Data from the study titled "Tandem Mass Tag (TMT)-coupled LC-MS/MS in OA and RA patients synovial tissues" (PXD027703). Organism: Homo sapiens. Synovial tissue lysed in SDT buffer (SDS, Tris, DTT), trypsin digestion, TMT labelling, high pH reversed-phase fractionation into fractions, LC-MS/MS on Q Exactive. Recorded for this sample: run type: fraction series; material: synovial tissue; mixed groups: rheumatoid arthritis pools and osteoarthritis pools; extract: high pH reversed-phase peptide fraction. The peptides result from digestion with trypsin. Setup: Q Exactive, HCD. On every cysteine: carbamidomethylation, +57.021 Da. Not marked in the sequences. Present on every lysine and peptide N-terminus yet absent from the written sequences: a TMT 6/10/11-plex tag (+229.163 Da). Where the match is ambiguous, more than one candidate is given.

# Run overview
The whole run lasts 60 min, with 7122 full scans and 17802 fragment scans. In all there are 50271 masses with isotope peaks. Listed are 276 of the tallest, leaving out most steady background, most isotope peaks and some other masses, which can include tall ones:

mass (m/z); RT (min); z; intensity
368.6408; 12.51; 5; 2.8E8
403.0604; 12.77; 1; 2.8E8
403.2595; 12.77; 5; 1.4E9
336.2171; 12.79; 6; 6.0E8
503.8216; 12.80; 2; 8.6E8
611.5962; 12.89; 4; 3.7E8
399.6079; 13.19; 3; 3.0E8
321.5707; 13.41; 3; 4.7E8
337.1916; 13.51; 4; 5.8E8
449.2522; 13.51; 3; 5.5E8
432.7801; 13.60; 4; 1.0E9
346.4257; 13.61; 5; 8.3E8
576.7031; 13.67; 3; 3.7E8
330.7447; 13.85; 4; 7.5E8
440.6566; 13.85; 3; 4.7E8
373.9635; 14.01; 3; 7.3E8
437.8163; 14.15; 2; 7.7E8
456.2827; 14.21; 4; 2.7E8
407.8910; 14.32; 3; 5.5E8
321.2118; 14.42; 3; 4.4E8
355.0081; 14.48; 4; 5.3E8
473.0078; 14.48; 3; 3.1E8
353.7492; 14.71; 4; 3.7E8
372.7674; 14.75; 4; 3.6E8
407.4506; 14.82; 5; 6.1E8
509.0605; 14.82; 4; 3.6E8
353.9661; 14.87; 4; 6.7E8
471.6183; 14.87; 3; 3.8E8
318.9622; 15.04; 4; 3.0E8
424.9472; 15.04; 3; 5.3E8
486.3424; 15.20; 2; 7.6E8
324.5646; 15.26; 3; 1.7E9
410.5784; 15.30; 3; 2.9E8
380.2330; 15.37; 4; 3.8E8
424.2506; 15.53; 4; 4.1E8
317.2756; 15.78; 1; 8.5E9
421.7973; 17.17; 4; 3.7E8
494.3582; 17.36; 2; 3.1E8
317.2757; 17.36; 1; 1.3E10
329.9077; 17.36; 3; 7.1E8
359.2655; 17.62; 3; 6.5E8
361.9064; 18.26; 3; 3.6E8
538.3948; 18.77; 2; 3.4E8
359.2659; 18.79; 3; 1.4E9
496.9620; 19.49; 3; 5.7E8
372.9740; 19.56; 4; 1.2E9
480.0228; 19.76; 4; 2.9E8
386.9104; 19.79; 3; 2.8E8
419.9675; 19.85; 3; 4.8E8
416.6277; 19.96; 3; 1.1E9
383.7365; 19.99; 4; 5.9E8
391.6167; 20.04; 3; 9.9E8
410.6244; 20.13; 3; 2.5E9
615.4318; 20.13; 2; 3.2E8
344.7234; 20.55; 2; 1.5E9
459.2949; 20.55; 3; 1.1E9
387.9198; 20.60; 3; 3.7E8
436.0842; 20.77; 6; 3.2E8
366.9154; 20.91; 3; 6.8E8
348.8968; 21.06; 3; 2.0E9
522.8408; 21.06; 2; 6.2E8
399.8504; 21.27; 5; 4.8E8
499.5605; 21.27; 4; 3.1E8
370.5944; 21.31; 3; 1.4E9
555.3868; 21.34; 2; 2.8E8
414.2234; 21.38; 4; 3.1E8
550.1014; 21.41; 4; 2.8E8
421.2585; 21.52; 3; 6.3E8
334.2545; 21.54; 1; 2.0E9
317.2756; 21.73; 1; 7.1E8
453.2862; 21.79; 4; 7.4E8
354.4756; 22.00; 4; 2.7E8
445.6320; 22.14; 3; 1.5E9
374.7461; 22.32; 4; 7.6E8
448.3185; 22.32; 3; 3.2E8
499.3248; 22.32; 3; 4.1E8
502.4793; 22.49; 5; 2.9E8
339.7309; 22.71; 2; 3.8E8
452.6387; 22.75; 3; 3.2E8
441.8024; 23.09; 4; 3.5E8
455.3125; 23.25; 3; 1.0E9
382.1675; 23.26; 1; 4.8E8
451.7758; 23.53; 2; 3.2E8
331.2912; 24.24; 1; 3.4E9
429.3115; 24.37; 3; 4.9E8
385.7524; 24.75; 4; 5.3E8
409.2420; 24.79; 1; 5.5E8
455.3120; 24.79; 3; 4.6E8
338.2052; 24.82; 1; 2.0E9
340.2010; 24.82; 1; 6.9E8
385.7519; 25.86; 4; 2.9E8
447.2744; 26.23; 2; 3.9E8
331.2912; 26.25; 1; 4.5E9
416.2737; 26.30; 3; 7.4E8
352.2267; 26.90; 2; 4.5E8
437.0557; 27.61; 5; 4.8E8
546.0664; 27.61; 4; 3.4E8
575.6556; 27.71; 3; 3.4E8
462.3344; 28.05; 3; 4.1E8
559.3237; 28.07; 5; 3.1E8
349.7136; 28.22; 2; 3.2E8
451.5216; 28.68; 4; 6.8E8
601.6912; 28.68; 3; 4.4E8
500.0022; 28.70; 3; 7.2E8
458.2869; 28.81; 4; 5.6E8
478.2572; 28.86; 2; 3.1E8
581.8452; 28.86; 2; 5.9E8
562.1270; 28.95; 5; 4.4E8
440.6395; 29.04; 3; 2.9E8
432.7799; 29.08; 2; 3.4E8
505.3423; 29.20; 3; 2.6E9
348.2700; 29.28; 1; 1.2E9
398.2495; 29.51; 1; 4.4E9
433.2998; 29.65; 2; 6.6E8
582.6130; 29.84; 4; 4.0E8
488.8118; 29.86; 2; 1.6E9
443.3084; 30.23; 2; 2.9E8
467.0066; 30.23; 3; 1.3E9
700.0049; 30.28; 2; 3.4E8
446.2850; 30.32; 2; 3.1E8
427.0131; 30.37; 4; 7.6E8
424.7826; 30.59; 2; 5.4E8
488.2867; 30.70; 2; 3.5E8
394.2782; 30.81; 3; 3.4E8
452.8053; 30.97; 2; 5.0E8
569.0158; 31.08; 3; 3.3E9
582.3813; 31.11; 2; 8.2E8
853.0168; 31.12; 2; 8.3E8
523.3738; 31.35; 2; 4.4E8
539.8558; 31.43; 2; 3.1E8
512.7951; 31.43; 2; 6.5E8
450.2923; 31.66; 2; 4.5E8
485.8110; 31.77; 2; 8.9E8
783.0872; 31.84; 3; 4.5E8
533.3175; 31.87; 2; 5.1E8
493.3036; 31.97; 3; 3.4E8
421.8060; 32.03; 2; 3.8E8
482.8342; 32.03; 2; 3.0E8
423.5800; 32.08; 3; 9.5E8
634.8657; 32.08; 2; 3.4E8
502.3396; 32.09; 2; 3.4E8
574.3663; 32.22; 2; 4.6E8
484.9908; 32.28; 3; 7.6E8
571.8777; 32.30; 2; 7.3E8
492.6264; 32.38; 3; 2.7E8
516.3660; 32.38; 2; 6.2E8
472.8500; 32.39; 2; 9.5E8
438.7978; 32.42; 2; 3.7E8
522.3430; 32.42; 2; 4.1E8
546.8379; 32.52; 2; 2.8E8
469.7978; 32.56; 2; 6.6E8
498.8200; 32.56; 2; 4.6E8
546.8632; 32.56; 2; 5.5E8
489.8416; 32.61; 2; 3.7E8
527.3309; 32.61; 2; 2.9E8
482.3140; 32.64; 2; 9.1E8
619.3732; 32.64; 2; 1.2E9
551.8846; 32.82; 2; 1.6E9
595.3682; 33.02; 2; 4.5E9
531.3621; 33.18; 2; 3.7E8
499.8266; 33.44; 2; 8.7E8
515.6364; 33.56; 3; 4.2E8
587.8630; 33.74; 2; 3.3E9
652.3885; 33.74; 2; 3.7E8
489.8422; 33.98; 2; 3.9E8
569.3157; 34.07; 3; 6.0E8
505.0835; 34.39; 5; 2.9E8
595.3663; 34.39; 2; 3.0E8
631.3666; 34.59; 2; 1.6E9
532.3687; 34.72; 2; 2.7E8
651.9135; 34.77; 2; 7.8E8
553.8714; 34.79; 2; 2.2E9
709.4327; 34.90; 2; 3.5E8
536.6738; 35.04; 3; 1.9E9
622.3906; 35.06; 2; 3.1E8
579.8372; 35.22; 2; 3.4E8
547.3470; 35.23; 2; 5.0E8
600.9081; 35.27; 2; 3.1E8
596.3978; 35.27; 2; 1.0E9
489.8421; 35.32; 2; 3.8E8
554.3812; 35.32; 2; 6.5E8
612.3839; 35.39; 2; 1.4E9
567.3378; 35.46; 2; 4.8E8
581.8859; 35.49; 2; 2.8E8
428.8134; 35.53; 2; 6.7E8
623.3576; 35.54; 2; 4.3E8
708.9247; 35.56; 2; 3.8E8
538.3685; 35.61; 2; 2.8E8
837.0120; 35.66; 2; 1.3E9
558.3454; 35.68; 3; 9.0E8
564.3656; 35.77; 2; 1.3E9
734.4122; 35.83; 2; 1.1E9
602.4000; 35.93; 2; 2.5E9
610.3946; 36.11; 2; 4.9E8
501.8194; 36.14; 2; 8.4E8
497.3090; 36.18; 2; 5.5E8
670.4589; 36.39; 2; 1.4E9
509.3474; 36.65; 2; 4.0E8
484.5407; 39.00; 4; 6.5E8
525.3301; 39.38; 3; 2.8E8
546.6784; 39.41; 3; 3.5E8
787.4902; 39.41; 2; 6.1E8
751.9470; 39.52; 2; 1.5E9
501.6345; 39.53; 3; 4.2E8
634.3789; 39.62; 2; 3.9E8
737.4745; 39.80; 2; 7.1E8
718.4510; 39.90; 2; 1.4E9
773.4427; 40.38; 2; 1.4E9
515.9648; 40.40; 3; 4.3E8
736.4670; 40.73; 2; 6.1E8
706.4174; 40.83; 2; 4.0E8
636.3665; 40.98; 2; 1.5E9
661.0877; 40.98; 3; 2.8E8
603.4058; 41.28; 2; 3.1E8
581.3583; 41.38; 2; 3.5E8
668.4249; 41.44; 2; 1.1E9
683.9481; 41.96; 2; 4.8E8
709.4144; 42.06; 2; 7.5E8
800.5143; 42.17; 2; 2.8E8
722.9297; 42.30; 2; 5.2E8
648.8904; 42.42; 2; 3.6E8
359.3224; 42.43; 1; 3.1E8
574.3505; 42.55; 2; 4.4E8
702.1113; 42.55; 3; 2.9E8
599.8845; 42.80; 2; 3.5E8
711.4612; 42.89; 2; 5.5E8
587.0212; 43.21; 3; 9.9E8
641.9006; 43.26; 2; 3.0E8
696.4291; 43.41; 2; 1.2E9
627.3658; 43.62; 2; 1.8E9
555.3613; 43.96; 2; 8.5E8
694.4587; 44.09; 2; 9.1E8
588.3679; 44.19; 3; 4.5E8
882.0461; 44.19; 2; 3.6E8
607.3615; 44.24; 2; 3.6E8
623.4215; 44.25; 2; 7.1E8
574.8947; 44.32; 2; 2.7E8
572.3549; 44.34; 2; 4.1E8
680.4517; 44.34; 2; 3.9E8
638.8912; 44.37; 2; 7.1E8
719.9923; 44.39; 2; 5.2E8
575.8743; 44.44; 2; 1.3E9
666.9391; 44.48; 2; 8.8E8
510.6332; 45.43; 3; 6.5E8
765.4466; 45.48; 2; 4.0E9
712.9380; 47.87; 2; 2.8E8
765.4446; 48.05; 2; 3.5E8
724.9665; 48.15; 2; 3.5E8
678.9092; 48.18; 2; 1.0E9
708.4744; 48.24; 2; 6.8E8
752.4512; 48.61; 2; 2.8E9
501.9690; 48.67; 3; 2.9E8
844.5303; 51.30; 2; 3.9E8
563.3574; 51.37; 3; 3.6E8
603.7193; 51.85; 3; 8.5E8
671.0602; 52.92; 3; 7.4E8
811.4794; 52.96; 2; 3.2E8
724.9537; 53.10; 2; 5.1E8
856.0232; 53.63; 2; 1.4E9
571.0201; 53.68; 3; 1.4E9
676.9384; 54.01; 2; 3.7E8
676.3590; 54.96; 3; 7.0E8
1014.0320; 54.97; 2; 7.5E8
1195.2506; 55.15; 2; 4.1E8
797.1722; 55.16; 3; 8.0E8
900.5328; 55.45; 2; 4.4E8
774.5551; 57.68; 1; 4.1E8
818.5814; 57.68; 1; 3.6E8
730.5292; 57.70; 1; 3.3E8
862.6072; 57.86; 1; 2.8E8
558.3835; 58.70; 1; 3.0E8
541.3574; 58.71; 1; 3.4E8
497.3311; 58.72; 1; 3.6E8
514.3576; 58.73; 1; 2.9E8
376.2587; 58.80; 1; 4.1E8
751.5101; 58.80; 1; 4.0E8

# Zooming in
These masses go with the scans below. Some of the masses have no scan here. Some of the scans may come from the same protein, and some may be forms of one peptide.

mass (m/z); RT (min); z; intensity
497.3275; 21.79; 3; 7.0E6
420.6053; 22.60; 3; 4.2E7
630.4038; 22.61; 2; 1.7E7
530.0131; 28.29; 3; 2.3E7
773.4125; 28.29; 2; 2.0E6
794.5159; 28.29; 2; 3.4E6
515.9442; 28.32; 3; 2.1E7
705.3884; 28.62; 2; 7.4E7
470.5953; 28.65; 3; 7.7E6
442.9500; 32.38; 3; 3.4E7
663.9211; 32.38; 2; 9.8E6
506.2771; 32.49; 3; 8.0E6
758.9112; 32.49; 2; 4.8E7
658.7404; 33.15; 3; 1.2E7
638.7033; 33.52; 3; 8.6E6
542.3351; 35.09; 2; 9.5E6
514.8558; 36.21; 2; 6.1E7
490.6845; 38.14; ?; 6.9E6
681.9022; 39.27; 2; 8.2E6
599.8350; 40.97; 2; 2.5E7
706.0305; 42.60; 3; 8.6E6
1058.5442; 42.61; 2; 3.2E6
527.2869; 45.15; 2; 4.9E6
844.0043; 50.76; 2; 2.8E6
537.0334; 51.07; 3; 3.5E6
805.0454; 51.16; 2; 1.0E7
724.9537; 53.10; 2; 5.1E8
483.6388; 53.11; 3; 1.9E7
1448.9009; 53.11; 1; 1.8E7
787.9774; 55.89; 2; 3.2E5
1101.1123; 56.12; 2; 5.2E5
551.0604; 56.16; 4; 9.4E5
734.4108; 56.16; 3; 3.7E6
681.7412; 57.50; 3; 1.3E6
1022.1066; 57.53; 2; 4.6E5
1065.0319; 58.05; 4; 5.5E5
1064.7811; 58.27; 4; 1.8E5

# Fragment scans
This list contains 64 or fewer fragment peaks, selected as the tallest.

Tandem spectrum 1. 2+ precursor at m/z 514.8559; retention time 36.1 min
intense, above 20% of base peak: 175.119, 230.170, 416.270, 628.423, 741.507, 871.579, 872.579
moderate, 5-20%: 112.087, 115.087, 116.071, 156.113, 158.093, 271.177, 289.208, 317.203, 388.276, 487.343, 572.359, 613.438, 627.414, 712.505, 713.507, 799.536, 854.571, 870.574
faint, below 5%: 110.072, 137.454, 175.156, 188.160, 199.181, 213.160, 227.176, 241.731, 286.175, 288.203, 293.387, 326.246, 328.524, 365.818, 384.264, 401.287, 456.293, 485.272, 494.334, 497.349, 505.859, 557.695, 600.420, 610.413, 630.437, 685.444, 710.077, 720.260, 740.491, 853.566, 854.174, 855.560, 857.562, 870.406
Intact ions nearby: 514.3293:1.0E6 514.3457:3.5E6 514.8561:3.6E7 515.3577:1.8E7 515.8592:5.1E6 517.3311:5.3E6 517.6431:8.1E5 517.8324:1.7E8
Ions assigned: y1+ +R (175.12), y2+ +L (288.20), y3+ +L (401.29), y5+ +VL (613.44), y6+ +V (712.51), b1+ +S (317.20), b2+ +V (416.27), b4+ +VL (628.42), b5+ +L (741.51), y1-NH3+ (158.09), y2-NH3+ (271.18), y3-NH3+ (384.26), y4-NH3+ (497.35), b4-H2O+ (610.41), a1+ (289.21), a2+ (388.28), a3+ (487.34), a5+ (713.51), int. LL-CO (199.18), int. VL (213.16), int. LL (227.18), int. VLL (326.25), imm(R-NH3) (112.09), tag ion (230.17)
Call: SVVLLLR
Confidence in the match: 95%

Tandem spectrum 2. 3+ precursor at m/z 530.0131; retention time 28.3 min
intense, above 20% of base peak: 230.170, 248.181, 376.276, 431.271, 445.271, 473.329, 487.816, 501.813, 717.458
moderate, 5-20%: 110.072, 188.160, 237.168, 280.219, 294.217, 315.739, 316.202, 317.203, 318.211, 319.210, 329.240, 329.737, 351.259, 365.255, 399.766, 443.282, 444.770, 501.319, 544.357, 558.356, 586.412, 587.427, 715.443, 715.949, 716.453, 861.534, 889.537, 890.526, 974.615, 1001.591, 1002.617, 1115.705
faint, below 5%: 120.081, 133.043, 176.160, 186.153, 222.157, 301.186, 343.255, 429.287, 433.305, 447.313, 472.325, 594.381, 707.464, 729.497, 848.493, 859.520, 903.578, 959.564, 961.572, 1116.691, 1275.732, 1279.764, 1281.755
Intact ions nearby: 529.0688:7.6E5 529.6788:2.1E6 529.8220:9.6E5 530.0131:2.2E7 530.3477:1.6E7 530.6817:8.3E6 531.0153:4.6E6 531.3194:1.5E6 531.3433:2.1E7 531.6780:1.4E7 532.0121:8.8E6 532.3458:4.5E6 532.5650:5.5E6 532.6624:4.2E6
Ions assigned: y1+ +K (376.28), y2+ +P (473.33), y2++ (237.17), y3+ +L (586.41), y5+ +CL (859.52), b1+ +K (587.43), b1++ (294.22), b2++ +A (329.74), b3+ +A (729.50), b3++ (365.26), b4+ +C (889.54), b4++ (445.27), b5+ +L (1002.62), b5++ (501.81), b6+ +L (1115.71), b6++ (558.36), a4+ (861.53), imm(C(cam)) (133.04), tag ion (230.17)
Call: KAACLLPK
Confidence in the match: 99%

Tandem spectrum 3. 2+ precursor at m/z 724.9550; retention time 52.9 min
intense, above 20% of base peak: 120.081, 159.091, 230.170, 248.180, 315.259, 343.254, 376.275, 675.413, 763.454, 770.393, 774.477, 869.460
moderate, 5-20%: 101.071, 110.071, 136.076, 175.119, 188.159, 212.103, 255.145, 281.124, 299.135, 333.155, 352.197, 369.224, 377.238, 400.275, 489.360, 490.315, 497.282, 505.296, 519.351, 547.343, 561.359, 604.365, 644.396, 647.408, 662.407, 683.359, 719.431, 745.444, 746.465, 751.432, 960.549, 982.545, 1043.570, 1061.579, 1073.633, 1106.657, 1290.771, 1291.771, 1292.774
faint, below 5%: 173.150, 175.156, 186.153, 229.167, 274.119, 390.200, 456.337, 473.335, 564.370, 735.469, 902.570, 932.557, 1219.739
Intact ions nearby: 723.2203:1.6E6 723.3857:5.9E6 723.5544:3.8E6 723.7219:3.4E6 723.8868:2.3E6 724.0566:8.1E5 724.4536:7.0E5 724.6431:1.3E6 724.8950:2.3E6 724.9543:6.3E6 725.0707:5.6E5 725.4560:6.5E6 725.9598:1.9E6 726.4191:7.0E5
Ions assigned: y1+ +K (376.28), y2+ +L (489.36), y5+ +QVW (902.57), y7+ +GF (1106.66), b1+ +L (343.25), b2+ +G (400.28), b3+ +F (547.34), b5+ +QV (774.48), b6+ +W (960.55), b7+ +L (1073.63), a1+ (315.26), a3+ (519.35), a6+ (932.56), int. GFQ (333.16), imm(Q) (101.07), imm(F) (120.08), imm(W) (159.09), tag ion (230.17)
Call: LGFQVWLK
Confidence in the match: 99%

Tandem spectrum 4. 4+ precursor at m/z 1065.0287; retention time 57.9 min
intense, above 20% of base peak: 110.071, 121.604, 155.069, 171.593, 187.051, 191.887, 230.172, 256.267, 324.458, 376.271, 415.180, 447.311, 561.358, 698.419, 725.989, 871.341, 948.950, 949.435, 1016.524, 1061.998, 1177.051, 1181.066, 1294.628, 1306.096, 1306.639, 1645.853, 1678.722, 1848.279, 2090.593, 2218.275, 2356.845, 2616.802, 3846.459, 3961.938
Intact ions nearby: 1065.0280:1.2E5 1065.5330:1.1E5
Ions assigned: y1+ +K (376.27), y2+ +A (447.31), y3+ +N (561.36), y4+ +H (698.42), y12+ (1645.85), y18++ (1181.07), b7+ (1016.52), b15++ (948.95), b17++ +PE (1062.00), b21++ (1306.64), b32+++ (1294.63), imm(H) (110.07)
Call: TPEVTCVVVDVSHEDPEVQFN(deam)WYVDGVEVHNAK
Confidence in the match: 80%
Could also be: TPEVTCVVVDVSHEDPEVQ(deam)FNWYVDGVEVHNAK (5%)
The fragments leave the site open.

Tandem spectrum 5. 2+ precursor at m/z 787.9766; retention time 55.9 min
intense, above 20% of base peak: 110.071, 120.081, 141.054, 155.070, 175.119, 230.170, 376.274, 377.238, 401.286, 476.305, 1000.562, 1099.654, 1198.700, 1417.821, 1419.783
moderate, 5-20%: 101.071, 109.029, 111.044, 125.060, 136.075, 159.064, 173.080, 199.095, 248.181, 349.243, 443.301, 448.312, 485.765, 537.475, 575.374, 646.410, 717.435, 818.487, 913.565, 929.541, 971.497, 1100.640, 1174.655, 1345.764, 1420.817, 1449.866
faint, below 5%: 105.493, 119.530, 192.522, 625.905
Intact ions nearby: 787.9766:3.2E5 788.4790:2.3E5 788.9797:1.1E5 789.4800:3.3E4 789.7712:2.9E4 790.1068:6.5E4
Ions assigned: y1+ +R (175.12), y3+ +II (401.29), y8+ (929.54), y9+ +A (1000.56), y10+ +V (1099.65), y11+ +V (1198.70), b1+ +F (377.24), b2+ +V (476.31), b3+ +V (575.37), b4+ +A (646.41), b5+ +A (717.44), b6+ +T (818.49), b9+ +LQD (1174.66), b7-H2O+ (913.57), a1+ (349.24), a2+ (448.31), imm(Q) (101.07), imm(F) (120.08), tag ion (230.17)
Call: FVVAATLQDIIR
Confidence in the match: 99%

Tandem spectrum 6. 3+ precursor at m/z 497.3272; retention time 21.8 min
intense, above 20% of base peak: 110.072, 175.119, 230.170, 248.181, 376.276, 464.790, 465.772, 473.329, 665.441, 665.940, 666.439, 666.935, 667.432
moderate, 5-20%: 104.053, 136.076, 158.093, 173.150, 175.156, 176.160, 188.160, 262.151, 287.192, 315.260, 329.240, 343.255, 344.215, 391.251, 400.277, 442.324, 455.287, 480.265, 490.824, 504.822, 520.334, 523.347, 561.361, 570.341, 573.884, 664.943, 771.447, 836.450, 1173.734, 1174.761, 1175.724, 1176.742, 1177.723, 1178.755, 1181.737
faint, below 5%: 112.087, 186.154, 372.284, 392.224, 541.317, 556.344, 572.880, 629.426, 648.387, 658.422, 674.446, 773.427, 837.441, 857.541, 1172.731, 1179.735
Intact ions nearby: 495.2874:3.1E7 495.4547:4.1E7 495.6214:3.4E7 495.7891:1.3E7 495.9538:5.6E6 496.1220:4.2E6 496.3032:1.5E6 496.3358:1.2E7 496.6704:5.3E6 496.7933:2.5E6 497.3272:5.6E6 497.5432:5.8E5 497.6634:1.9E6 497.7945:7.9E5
Ions assigned: no ion series assigned
Call: not identified

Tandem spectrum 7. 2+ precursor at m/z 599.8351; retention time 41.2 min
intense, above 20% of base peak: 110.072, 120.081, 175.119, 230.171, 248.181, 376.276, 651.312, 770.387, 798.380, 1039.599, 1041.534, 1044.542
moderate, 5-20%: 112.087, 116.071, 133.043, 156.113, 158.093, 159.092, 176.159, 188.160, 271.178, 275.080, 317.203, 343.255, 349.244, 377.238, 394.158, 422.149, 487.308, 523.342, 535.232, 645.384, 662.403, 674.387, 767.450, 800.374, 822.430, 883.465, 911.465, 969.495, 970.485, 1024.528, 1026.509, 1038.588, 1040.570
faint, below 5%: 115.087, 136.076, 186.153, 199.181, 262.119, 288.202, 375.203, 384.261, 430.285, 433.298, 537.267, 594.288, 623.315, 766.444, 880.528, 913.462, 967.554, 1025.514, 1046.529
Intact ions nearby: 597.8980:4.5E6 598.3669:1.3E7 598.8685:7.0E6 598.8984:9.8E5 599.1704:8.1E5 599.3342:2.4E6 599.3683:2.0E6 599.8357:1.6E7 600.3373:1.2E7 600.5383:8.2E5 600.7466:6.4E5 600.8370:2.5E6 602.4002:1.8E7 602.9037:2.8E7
Ions assigned: y1+ +R (175.12), y2+ +I (288.20), y6+ (662.40), y7+ +C (822.43), b1+ +F (377.24), b2+ +C (537.27), b3+ +G (594.29), b4+ +G (651.31), b5+ +F (798.38), b6+ +L (911.47), y1-NH3+ (158.09), y2-NH3+ (271.18), y3-NH3+ (384.26), a1+ (349.24), a4+ (623.32), a5+ (770.39), a6+ (883.47), int. GGF (262.12), int. CGG (275.08), int. GGFL (375.20), int. CGGF (422.15), imm(R-NH3) (112.09), imm(F) (120.08), imm(C(cam)) (133.04), tag ion (230.17)
Call: FCGGFLIR
Confidence in the match: 99%

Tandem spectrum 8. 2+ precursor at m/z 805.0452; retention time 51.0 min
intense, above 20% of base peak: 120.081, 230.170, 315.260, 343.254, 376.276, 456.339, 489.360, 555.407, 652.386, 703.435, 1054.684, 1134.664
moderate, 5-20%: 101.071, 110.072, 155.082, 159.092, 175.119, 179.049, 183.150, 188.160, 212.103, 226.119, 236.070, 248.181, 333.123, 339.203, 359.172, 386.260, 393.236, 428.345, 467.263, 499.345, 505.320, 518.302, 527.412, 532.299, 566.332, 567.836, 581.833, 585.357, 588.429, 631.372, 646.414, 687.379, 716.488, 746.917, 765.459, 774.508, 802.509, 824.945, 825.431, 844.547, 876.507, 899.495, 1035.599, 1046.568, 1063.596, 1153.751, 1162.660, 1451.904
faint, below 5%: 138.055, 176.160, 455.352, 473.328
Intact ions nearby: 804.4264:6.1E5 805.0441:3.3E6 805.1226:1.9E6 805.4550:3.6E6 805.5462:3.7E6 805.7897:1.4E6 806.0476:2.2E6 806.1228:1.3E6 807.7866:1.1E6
Ions assigned: y1+ +K (376.28), y2+ +L (489.36), y3+ +V (588.43), y4+ +Q (716.49), y5+ +Q (844.55), y7+ +PI (1054.68), y8+ +V (1153.75), b1+ +I (343.25), b2+ +L (456.34), b3+ +V (555.41), a1+ (315.26), a2+ (428.35), a3+ (527.41), int. PIQ (339.20), int. PIQQ (467.26), int. PIQQV (566.33), imm(Q) (101.07), tag ion (230.17)
Call: ILVPIQQVLK
Confidence in the match: 99%

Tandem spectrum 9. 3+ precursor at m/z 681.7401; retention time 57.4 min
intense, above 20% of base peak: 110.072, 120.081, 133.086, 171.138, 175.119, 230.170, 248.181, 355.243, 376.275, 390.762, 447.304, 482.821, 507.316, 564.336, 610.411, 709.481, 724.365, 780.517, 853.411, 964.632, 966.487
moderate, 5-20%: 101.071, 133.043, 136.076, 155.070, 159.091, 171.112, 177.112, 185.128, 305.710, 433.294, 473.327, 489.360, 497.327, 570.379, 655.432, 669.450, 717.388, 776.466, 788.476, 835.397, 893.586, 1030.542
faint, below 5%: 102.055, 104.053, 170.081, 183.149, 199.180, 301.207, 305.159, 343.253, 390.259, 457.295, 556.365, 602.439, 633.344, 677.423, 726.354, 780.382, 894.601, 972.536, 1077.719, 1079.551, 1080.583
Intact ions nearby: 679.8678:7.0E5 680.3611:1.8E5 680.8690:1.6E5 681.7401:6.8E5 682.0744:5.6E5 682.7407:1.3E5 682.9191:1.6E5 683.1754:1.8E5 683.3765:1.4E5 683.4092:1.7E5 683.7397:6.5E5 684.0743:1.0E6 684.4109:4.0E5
Ions assigned: y1+ +K (376.28), y2+ +M (507.32), y3+ +G (564.34), y4+ +C (724.37), y5+ +E (853.41), y6+ +I (966.49), b1+ +A (301.21), b3+ +PV (497.33), b4+ +L (610.41), b5+ +V (709.48), b6+ +A (780.52), b8+ +LA (964.63), b9+ +L (1077.72), y5-H2O+ (835.40), int. VA (171.11), int. AL (185.13), imm(E) (102.06), imm(M) (104.05), imm(C(cam)) (133.04), tag ion (230.17)
Call: APVLVALALIECGMK
Confidence in the match: 99%

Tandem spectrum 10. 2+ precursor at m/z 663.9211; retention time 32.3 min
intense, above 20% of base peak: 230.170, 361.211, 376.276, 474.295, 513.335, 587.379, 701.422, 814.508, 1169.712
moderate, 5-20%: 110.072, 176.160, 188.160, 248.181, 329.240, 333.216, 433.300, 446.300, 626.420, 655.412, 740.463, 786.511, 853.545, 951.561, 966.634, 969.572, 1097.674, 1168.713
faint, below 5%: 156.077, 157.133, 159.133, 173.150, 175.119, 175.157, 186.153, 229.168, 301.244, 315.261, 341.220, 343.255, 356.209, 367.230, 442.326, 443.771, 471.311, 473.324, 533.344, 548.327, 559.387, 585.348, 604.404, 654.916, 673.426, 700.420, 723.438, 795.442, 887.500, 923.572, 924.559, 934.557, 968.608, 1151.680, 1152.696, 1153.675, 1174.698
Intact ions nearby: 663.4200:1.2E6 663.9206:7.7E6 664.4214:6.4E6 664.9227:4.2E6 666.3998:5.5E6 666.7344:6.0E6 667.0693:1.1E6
Ions assigned: y1+ +K (376.28), y2+ +H (513.34), y3+ +L (626.42), y4+ +N (740.46), y5+ +L (853.55), y6+ +L (966.63), b1+ +M (361.21), b2+ +L (474.30), b3+ +L (587.38), b4+ +N (701.42), b5+ +L (814.51), b6+ +H (951.56), y4-NH3+ (723.44), a1+ (333.22), a2+ (446.30), a3+ (559.39), a4+ (673.43), a5+ (786.51), a6+ (923.57), precursor-H2O++ (654.92), precursor-NH3++ (655.41), int. LLN (341.22), imm(H) (110.07), tag ion (230.17)
Call: MLLNLHK
Confidence in the match: 99%

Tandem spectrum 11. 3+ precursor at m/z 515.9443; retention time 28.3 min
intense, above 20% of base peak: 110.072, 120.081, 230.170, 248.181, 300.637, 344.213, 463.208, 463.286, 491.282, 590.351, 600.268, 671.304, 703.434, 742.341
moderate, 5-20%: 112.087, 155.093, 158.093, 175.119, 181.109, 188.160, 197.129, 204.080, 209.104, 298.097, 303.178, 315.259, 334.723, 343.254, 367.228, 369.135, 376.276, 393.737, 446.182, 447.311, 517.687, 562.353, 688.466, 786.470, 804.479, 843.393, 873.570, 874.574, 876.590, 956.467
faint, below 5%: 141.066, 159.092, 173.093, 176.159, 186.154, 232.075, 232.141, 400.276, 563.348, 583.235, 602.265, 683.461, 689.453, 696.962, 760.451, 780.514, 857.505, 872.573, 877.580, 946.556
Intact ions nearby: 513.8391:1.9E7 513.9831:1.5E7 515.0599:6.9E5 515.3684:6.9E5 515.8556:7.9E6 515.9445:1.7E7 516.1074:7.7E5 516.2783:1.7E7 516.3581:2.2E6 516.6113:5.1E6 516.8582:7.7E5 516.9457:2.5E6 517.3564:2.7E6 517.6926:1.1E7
Ions assigned: y1+ +R (175.12), y2+ +G (232.14), y3+ +A (303.18), y4+ +C (463.21), y5+ +H (600.27), y5++ (300.64), y6+ +A (671.30), y7+ +A (742.34), y8+ +T (843.39), y9+ +L (956.47), b1+ +N (344.21), b2+ +F (491.28), b3+ +V (590.35), b4+ +L (703.43), b5+ +T (804.48), b7+ +AA (946.56), y1-NH3+ (158.09), y4-NH3+ (446.18), y5-NH3+ (583.24), b5-H2O+ (786.47), b6-H2O+ (857.51), a2+ (463.29), a3+ (562.35), int. TA (173.09), int. AH-CO (181.11), int. CA-CO (204.08), int. AH (209.10), int. CA (232.08), int. HC (298.10), int. AHC (369.14), imm(H) (110.07), imm(R-NH3) (112.09), imm(F) (120.08), tag ion (230.17)
Call: NFVLTAAHCAGR
Confidence in the match: 99%

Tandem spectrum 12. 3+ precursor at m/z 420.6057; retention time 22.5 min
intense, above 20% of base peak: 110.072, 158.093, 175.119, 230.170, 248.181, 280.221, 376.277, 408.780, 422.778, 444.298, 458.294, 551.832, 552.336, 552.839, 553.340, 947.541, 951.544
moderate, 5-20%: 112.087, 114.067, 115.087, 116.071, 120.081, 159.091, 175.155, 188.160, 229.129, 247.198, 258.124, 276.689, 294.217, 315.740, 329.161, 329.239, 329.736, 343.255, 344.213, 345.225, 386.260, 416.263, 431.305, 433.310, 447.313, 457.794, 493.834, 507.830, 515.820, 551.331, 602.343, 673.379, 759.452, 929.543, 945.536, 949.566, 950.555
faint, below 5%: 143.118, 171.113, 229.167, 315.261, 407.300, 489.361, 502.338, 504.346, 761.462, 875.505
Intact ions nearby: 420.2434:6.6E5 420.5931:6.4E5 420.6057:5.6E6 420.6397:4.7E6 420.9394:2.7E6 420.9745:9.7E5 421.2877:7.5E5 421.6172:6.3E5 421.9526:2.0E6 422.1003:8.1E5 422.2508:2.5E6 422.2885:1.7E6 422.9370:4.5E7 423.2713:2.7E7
Ions assigned: y1+ +R (175.12), y3+ +VA (345.23), y4+ +A (416.26), y5+ +W (602.34), y6+ +A (673.38), b1++ +K (294.22), b2++ +A (329.74), b3++ +W (422.78), b4++ +A (458.29), b5++ +V (507.83), y1-NH3+ (158.09), y2-NH3+ (229.13), int. AWA (329.16), imm(R-NH3) (112.09), imm(W) (159.09), tag ion (230.17)
Call: KAWAVAR
Confidence in the match: 99%

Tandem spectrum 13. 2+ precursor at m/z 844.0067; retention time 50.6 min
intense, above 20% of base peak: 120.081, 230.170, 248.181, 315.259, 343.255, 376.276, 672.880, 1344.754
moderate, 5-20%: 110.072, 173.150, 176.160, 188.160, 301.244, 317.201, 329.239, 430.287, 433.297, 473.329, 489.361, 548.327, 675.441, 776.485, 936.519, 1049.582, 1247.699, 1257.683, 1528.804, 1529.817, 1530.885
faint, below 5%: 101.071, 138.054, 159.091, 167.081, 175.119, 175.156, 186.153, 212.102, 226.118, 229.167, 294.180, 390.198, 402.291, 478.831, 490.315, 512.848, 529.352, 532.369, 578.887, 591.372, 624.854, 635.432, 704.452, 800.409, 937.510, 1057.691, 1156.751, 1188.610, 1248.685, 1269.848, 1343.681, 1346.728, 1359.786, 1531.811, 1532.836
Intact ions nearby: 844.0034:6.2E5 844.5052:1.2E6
Ions assigned: y1+ +K (376.28), y2+ +L (489.36), y3+ +W (675.44), y4+ +T (776.49), y5+ +C (936.52), y8+ +PTL (1247.70), y9+ +P (1344.75), y9++ (672.88), b1+ +L (343.26), a1+ (315.26), imm(W) (159.09), tag ion (230.17)
Call: LPPTLCTWLK
Confidence in the match: 99%

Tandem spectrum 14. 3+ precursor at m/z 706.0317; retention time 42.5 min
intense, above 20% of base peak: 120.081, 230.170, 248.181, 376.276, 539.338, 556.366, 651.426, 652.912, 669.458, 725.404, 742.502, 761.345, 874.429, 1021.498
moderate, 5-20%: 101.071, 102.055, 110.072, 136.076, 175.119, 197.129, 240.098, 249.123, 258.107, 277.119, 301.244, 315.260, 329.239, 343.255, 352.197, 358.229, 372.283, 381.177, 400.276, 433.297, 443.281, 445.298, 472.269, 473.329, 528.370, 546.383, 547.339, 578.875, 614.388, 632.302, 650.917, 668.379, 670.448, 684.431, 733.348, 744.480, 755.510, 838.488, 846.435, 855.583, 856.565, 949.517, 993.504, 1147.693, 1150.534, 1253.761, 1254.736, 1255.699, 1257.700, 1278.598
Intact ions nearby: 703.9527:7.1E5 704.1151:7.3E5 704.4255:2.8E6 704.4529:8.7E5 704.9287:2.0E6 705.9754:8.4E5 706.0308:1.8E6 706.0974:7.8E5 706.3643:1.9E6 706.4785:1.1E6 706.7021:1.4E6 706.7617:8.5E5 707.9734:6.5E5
Ions assigned: y1+ +K (376.28), y2+ +Y (539.34), y3+ +E (668.38), y4+ +G (725.40), y5+ +L (838.49), b1+ +Q (358.23), b2+ +N (472.27), b3+ +C (632.30), b4+ +E (761.35), b5+ +L (874.43), b6+ +F (1021.50), b7+ +E (1150.53), b8+ +Q (1278.60), y6-NH3+ (949.52), a4+ (733.35), a5+ (846.44), a6+ (993.50), int. EQ-H2O (240.10), int. FE-CO (249.12), int. EQ (258.11), int. FE (277.12), imm(Q) (101.07), imm(E) (102.06), imm(F) (120.08), imm(Y) (136.08), tag ion (230.17)
Call: QNCELFEQLGEYK
Confidence in the match: 99%

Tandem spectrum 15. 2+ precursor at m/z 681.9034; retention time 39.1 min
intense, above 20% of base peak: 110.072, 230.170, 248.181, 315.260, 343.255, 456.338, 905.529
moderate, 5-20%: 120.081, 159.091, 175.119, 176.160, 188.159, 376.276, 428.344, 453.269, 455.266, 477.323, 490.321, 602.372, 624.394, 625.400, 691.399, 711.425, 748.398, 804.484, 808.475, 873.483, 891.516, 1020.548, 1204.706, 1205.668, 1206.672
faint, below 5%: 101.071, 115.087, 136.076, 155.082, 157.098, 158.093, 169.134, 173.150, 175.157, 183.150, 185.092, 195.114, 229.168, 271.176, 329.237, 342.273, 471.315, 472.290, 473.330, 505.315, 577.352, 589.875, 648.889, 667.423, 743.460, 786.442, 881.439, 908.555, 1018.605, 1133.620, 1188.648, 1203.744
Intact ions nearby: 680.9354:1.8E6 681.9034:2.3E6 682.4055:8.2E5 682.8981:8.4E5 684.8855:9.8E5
Ions assigned: y1+ +R (175.12), y4+ +PSL (472.29), y8+ (786.44), y9+ +S (873.48), y10+ +F (1020.55), b1+ +I (343.26), b2+ +F (490.32), b3+ +S (577.35), b5+ +GG (691.40), b6+ +L (804.48), b7+ +S (891.52), y1-NH3+ (158.09), y2-NH3+ (271.18), y4-NH3+ (455.27), a1+ (315.26), imm(F) (120.08), tag ion (230.17)
Call: IFSGGLSPSLR
Confidence in the match: 99%

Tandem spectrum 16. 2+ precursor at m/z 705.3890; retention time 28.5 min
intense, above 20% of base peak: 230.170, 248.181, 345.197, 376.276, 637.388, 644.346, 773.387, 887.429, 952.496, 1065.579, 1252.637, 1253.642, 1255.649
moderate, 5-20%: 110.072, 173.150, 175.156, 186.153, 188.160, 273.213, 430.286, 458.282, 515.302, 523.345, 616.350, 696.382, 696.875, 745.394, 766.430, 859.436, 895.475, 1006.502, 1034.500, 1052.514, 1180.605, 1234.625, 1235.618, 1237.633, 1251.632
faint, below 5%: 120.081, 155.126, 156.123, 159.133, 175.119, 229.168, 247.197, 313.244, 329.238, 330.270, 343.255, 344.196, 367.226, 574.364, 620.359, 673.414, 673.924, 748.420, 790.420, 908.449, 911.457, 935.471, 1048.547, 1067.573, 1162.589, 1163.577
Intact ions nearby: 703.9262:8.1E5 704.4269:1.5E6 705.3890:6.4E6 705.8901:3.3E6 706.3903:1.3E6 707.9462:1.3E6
Ions assigned: y1+ +K (376.28), y2+ +F (523.35), y3+ +N (637.39), y4+ +E (766.43), y5+ +E (895.48), y6+ +G (952.50), y7+ +L (1065.58), b1+ +D (345.20), b2+ +L (458.28), b3+ +G (515.30), b4+ +E (644.35), b5+ +E (773.39), b6+ +N (887.43), b7+ +F (1034.50), y3-NH3+ (620.36), y4-H2O+ (748.42), y6-NH3+ (935.47), y7-NH3+ (1048.55), a2+ (430.29), a4+ (616.35), a5+ (745.39), a6+ (859.44), a7+ (1006.50), precursor-H2O++ (696.38), precursor-NH3++ (696.88), imm(F) (120.08), tag ion (230.17)
Call: DLGEENFK
Confidence in the match: 99%

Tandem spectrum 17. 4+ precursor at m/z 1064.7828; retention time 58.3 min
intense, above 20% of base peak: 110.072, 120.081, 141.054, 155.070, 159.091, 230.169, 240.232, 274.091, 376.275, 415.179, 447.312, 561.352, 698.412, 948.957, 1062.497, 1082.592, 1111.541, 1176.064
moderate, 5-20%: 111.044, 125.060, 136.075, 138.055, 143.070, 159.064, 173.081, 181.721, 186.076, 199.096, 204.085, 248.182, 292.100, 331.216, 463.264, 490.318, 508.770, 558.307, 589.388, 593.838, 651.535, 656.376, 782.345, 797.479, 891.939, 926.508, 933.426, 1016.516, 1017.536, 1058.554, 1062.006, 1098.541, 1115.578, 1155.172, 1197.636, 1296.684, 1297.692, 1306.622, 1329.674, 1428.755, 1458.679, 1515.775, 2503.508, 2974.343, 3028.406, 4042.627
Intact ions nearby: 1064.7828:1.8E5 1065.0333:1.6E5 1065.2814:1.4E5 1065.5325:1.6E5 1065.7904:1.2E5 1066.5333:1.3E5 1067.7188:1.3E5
Ions assigned: y1+ +K (376.28), y2+ +A (447.31), y3+ +N (561.35), y4+ +H (698.41), y5+ +V (797.48), y6+ +E (926.51), y9+ +DGV (1197.64), b1+ +T (331.22), b4+ +PEV (656.38), b7+ +TCV (1016.52), b8+ +V (1115.58), b10+ +VD (1329.67), b11+ +V (1428.76), b12+ +S (1515.78), b15++ +HED (948.96), b17++ +PE (1062.01), b18++ +V (1111.54), imm(H) (110.07), imm(F) (120.08), imm(Y) (136.08), imm(W) (159.09), tag ion (230.17)
Call: TPEVTCVVVDVSHEDPEVQFNWYVDGVEVHNAK
Confidence in the match: 99%

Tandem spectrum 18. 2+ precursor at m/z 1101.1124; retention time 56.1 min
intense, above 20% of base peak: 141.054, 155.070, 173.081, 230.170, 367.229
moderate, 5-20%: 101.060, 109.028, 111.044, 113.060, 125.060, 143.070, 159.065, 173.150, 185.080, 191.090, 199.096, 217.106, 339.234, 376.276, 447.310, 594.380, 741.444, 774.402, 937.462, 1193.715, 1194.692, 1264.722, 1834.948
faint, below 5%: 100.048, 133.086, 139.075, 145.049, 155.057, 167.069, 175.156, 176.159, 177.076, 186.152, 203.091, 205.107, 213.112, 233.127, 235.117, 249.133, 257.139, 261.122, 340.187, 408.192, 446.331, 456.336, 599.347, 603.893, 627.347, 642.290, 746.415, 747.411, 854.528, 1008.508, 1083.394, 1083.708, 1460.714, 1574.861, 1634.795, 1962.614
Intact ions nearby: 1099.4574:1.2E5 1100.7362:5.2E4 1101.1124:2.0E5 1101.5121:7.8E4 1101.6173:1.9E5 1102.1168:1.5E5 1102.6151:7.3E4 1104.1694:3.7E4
Ions assigned: y1+ +K (376.28), y2+ +A (447.31), y3+ +F (594.38), y4+ +F (741.44), y5+ +L (854.53), y8+ +PEL (1193.72), y9+ +A (1264.72), y11+ +FY (1574.86), b1+ +H (367.23), b3+ +PY (627.35), b4+ +F (774.40), b5+ +Y (937.46), b6+ +A (1008.51), a1+ (339.23), a3+ (599.35), a4+ (746.42), int. PEL (340.19), int. PYF (408.19), int. PYFYA (642.29), tag ion (230.17)
Call: HPYFYAPELLFFAK
Confidence in the match: 99%

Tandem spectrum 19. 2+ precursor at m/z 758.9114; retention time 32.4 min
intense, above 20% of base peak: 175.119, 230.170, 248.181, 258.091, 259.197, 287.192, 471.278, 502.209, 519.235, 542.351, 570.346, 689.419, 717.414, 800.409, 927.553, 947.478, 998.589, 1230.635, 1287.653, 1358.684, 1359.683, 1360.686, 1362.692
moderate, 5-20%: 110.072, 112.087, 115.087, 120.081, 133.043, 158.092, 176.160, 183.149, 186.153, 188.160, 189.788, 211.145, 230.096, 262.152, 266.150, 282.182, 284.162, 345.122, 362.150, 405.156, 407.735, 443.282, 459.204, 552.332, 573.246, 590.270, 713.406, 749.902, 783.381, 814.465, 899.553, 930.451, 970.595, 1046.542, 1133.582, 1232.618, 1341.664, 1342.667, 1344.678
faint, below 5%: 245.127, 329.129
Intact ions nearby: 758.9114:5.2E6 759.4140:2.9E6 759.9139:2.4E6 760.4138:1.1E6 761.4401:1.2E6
Ions assigned: y1+ +R (175.12), y2+ +S (262.15), y4+ +PC (519.24), y5+ +A (590.27), y7+ +PL (800.41), y8+ +F (947.48), y9+ +V (1046.54), y10+ +S (1133.58), y11+ +P (1230.64), b1+ +G (287.19), b3+ +PS (471.28), b4+ +V (570.35), b5+ +F (717.41), b6+ +P (814.47), b7+ +L (927.55), b8+ +A (998.59), y1-NH3+ (158.09), y2-NH3+ (245.13), y3-NH3+ (405.16), y4-NH3+ (502.21), y5-NH3+ (573.25), y7-NH3+ (783.38), y8-NH3+ (930.45), b4-H2O+ (552.33), a1+ (259.20), a3+ (443.28), a4+ (542.35), a5+ (689.42), a7+ (899.55), a8+ (970.60), precursor-H2O++ (749.90), int. PL-CO (183.15), int. PL (211.15), int. PC-CO (230.10), int. PC (258.09), int. PSV-H2O (266.15), int. PLA (282.18), int. PSV (284.16), int. APC (329.13), int. PCS (345.12), imm(R-NH3) (112.09), imm(F) (120.08), imm(C(cam)) (133.04), tag ion (230.17)
Call: GPSVFPLAPCSR
Confidence in the match: 99%

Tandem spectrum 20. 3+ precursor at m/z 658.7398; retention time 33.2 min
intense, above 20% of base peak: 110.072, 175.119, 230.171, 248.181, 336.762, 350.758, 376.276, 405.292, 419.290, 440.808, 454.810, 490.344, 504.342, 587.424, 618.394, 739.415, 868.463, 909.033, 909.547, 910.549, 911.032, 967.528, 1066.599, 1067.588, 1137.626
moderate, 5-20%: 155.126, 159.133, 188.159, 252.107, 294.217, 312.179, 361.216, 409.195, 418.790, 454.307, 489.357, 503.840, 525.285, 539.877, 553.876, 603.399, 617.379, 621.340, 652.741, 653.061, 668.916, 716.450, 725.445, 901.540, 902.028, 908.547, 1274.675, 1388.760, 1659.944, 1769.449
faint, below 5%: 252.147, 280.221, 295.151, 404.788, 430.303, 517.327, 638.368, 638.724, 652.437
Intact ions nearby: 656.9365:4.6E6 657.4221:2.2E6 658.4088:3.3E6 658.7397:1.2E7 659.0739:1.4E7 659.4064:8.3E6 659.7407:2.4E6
Ions assigned: y1+ +R (175.12), y2+ +H (312.18), y4+ +VN (525.29), y5+ +L (638.37), y6+ +T (739.42), y7+ +E (868.46), y8+ +V (967.53), y9+ +V (1066.60), y10+ +A (1137.63), y11+ +H (1274.68), b1+ +K (587.42), b1++ (294.22), b2++ +L (350.76), b3++ +H (419.29), b4++ +A (454.81), b5++ +V (504.34), b6++ +V (553.88), b7++ +E (618.39), b8++ +T (668.92), y2-NH3+ (295.15), y3-NH3+ (409.20), y5-NH3+ (621.34), y6-H2O++ (361.22), b9-H2O++ (716.45), precursor-H2O+++ (652.74), precursor-NH3+++ (653.06), int. NH (252.11), imm(H) (110.07), tag ion (230.17)
Call: KLHAVVETLVNHR
Confidence in the match: 99%

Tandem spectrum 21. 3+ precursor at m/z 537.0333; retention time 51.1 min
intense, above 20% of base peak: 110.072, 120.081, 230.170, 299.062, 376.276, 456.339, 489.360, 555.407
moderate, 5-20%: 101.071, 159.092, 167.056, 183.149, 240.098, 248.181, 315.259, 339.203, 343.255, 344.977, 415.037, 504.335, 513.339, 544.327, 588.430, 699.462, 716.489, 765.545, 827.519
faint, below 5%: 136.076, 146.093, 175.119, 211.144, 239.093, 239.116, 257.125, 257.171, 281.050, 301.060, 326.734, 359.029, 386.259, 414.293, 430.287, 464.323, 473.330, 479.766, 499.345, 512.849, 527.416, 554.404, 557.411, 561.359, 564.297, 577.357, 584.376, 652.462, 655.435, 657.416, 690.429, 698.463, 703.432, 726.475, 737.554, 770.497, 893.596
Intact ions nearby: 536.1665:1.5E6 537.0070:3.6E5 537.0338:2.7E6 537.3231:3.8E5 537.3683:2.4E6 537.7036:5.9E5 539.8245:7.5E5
The same neutral mass as scan 8, in a different charge state and at about the same time. Shared peaks include that scan's b1+, b2+, b3+, y1+, y2+, y3+ and y4+.
Ions assigned: y1+ +K (376.28), y2+ +L (489.36), y3+ +V (588.43), y4+ +Q (716.49), b1+ +I (343.26), b2+ +L (456.34), b3+ +V (555.41), b4+ +P (652.46), b5+ +I (765.55), b6+ +Q (893.60), y4-NH3+ (699.46), y5-NH3+ (827.52), a1+ (315.26), a3+ (527.42), a5+ (737.55), int. PI-CO (183.15), int. PI (211.14), int. QQ (257.13), int. PIQ (339.20), imm(Q) (101.07), tag ion (230.17)
Call: ILVPIQQVLK
Confidence in the match: 99%

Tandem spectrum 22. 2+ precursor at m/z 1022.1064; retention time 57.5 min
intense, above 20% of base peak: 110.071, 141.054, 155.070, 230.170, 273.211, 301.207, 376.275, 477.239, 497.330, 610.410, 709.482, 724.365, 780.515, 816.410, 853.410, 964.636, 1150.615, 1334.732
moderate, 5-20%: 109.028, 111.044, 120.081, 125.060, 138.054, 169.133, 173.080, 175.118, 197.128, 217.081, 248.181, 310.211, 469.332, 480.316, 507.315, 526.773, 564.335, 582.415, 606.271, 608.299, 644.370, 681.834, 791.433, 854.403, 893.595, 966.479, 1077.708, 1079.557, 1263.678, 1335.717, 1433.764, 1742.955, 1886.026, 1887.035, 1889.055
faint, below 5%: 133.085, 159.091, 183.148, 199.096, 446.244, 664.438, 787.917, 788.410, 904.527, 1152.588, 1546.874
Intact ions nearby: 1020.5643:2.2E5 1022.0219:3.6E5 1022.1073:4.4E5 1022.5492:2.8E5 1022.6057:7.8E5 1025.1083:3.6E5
The same neutral mass as scan 9, at another charge and at about the same time. The peaks in common include scan 9's b8+, b9+, y1+, y2+, y3+, y4+, y5+ and y6+.
Ions assigned: y1+ +K (376.28), y2+ +M (507.32), y3+ +G (564.34), y4+ +C (724.37), y5+ +E (853.41), y6+ +I (966.48), y8+ +AL (1150.62), y9+ +L (1263.68), y10+ +A (1334.73), y12+ +LV (1546.87), b1+ +A (301.21), b3+ +PV (497.33), b4+ +L (610.41), b5+ +V (709.48), b6+ +A (780.52), b7+ +L (893.60), b8+ +A (964.64), b9+ +L (1077.71), a1+ (273.21), a3+ (469.33), a4+ (582.42), int. PV-CO (169.13), int. PV (197.13), int. PVL (310.21), int. PVLVA (480.32), tag ion (230.17)
Call: APVLVALALIECGMK
Confidence in the match: 99%

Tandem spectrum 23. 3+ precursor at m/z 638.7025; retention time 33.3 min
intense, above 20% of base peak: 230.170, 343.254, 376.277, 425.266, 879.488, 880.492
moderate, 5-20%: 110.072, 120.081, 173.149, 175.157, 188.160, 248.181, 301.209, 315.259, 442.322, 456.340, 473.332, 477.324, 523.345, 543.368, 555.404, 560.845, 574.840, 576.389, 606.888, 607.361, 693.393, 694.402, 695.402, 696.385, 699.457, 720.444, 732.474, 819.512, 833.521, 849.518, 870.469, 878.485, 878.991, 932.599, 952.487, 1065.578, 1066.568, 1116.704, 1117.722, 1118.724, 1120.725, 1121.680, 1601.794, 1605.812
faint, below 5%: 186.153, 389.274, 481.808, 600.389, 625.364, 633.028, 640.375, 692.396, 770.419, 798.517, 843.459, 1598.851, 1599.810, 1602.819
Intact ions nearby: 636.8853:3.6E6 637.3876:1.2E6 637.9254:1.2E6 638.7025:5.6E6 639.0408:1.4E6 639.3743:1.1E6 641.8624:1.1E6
Compared with scan 16, this peptide measures about 504.32 Da heavier. Shared peaks include that scan's y1+, y2+, y6+ and y7+. Shifted by that mass: scan 16's b1+ to 849.52 (b3+ here).
Ions assigned: y1+ +K (376.28), y2+ +F (523.35), y6+ (952.49), y7+ +L (1065.58), b3+ +FKD (849.52), b3++ (425.27), b4++ +L (481.81), b6++ +GE (574.84), b8++ +EN (696.39), precursor-NH3+++ (633.03), imm(F) (120.08), tag ion (230.17)
Call: FKDLGEENFK
Confidence in the match: 98%
Likely also present: ILSGVVTK, charge 2, m/z 637.93; its peaks: b2+ (456.34), y2+ (477.32), b3+ (543.37), y3+ (576.39), b4+ (600.39), b5+ (699.46), y6+ (819.51), y7+ (932.60)

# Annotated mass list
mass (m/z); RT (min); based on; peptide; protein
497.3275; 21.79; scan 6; unlabelled; -
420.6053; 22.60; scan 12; KAWAVAR; ALB (or a close relative)
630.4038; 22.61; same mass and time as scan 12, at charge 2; KAWAVAR; ALB (or a close relative)
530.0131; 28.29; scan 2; KAACLLPK; ALB
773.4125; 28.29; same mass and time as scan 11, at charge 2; NFVLTAAHCAGR; CMA1
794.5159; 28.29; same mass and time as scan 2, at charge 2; KAACLLPK; ALB
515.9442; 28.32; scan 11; NFVLTAAHCAGR; CMA1
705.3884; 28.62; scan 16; DLGEENFK; ALB
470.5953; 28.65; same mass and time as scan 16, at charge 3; DLGEENFK; ALB
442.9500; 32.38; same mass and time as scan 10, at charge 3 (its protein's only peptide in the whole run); MLLNLHK; PSMD14 (rests on one peptide)
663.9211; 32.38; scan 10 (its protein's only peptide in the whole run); MLLNLHK; PSMD14 (rests on one peptide)
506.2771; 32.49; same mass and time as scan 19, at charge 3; GPSVFPLAPCSR; IGHG2 (or a close relative)
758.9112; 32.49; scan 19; GPSVFPLAPCSR; IGHG2 (or a close relative)
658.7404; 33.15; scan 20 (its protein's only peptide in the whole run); KLHAVVETLVNHR; SNX1 (rests on one peptide)
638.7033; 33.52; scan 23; FKDLGEENFK; ALB
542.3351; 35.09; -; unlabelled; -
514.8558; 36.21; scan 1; SVVLLLR; ALB
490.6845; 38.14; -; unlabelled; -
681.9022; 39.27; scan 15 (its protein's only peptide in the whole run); IFSGGLSPSLR; TBC1D17 (rests on one peptide)
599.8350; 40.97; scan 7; FCGGFLIR; CMA1
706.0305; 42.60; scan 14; QNCELFEQLGEYK; ALB
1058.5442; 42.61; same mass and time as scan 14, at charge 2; QNCELFEQLGEYK; ALB
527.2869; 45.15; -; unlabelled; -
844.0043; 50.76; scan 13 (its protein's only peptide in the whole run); LPPTLCTWLK; RAB3GAP2 (rests on one peptide)
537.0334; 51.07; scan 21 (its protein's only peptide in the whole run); ILVPIQQVLK; HSPA13 (rests on one peptide)
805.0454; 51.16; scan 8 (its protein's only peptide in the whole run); ILVPIQQVLK; HSPA13 (rests on one peptide)
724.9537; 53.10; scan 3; LGFQVWLK; TAGLN
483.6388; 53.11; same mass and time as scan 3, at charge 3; LGFQVWLK; TAGLN
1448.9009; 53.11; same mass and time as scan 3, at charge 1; LGFQVWLK; TAGLN
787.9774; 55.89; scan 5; FVVAATLQDIIR; PYGL (or a close relative)
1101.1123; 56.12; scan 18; HPYFYAPELLFFAK; ALB
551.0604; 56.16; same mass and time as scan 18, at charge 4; HPYFYAPELLFFAK; ALB
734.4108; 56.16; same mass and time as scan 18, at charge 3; HPYFYAPELLFFAK; ALB
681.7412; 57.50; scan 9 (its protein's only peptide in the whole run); APVLVALALIECGMK; PTP4A2 (rests on one peptide)
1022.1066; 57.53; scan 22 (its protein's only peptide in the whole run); APVLVALALIECGMK; PTP4A2 (rests on one peptide)
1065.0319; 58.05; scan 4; TPEVTCVVVDVSHEDPEVQFN(deam)WYVDGVEVHNAK (site uncertain); IGHG2
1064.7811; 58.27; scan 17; TPEVTCVVVDVSHEDPEVQFNWYVDGVEVHNAK; IGHG2

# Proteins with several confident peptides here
- Scans 1, 2, 12, 14, 16, 18 and 23: 7 peptides of Albumin (ALB, P02768). These scans cover residues 35-44, 170-183, 198-205, 236-242, 366-372 and 414-426 of its 609 residues. 1 of the peptides could also come from a close relative.
- Scans 4, 17 and 19: 2 peptides of Immunoglobulin heavy constant gamma 2 (IGHG2, P01859). These scans cover residues 5-16 and 135-167 of its 395 residues. 1 of the peptides could also come from a close relative.
- Scans 7 and 11: 2 peptides of Chymase (CMA1, P23946). These scans cover residues 50-57 and 59-70 of its 247 residues.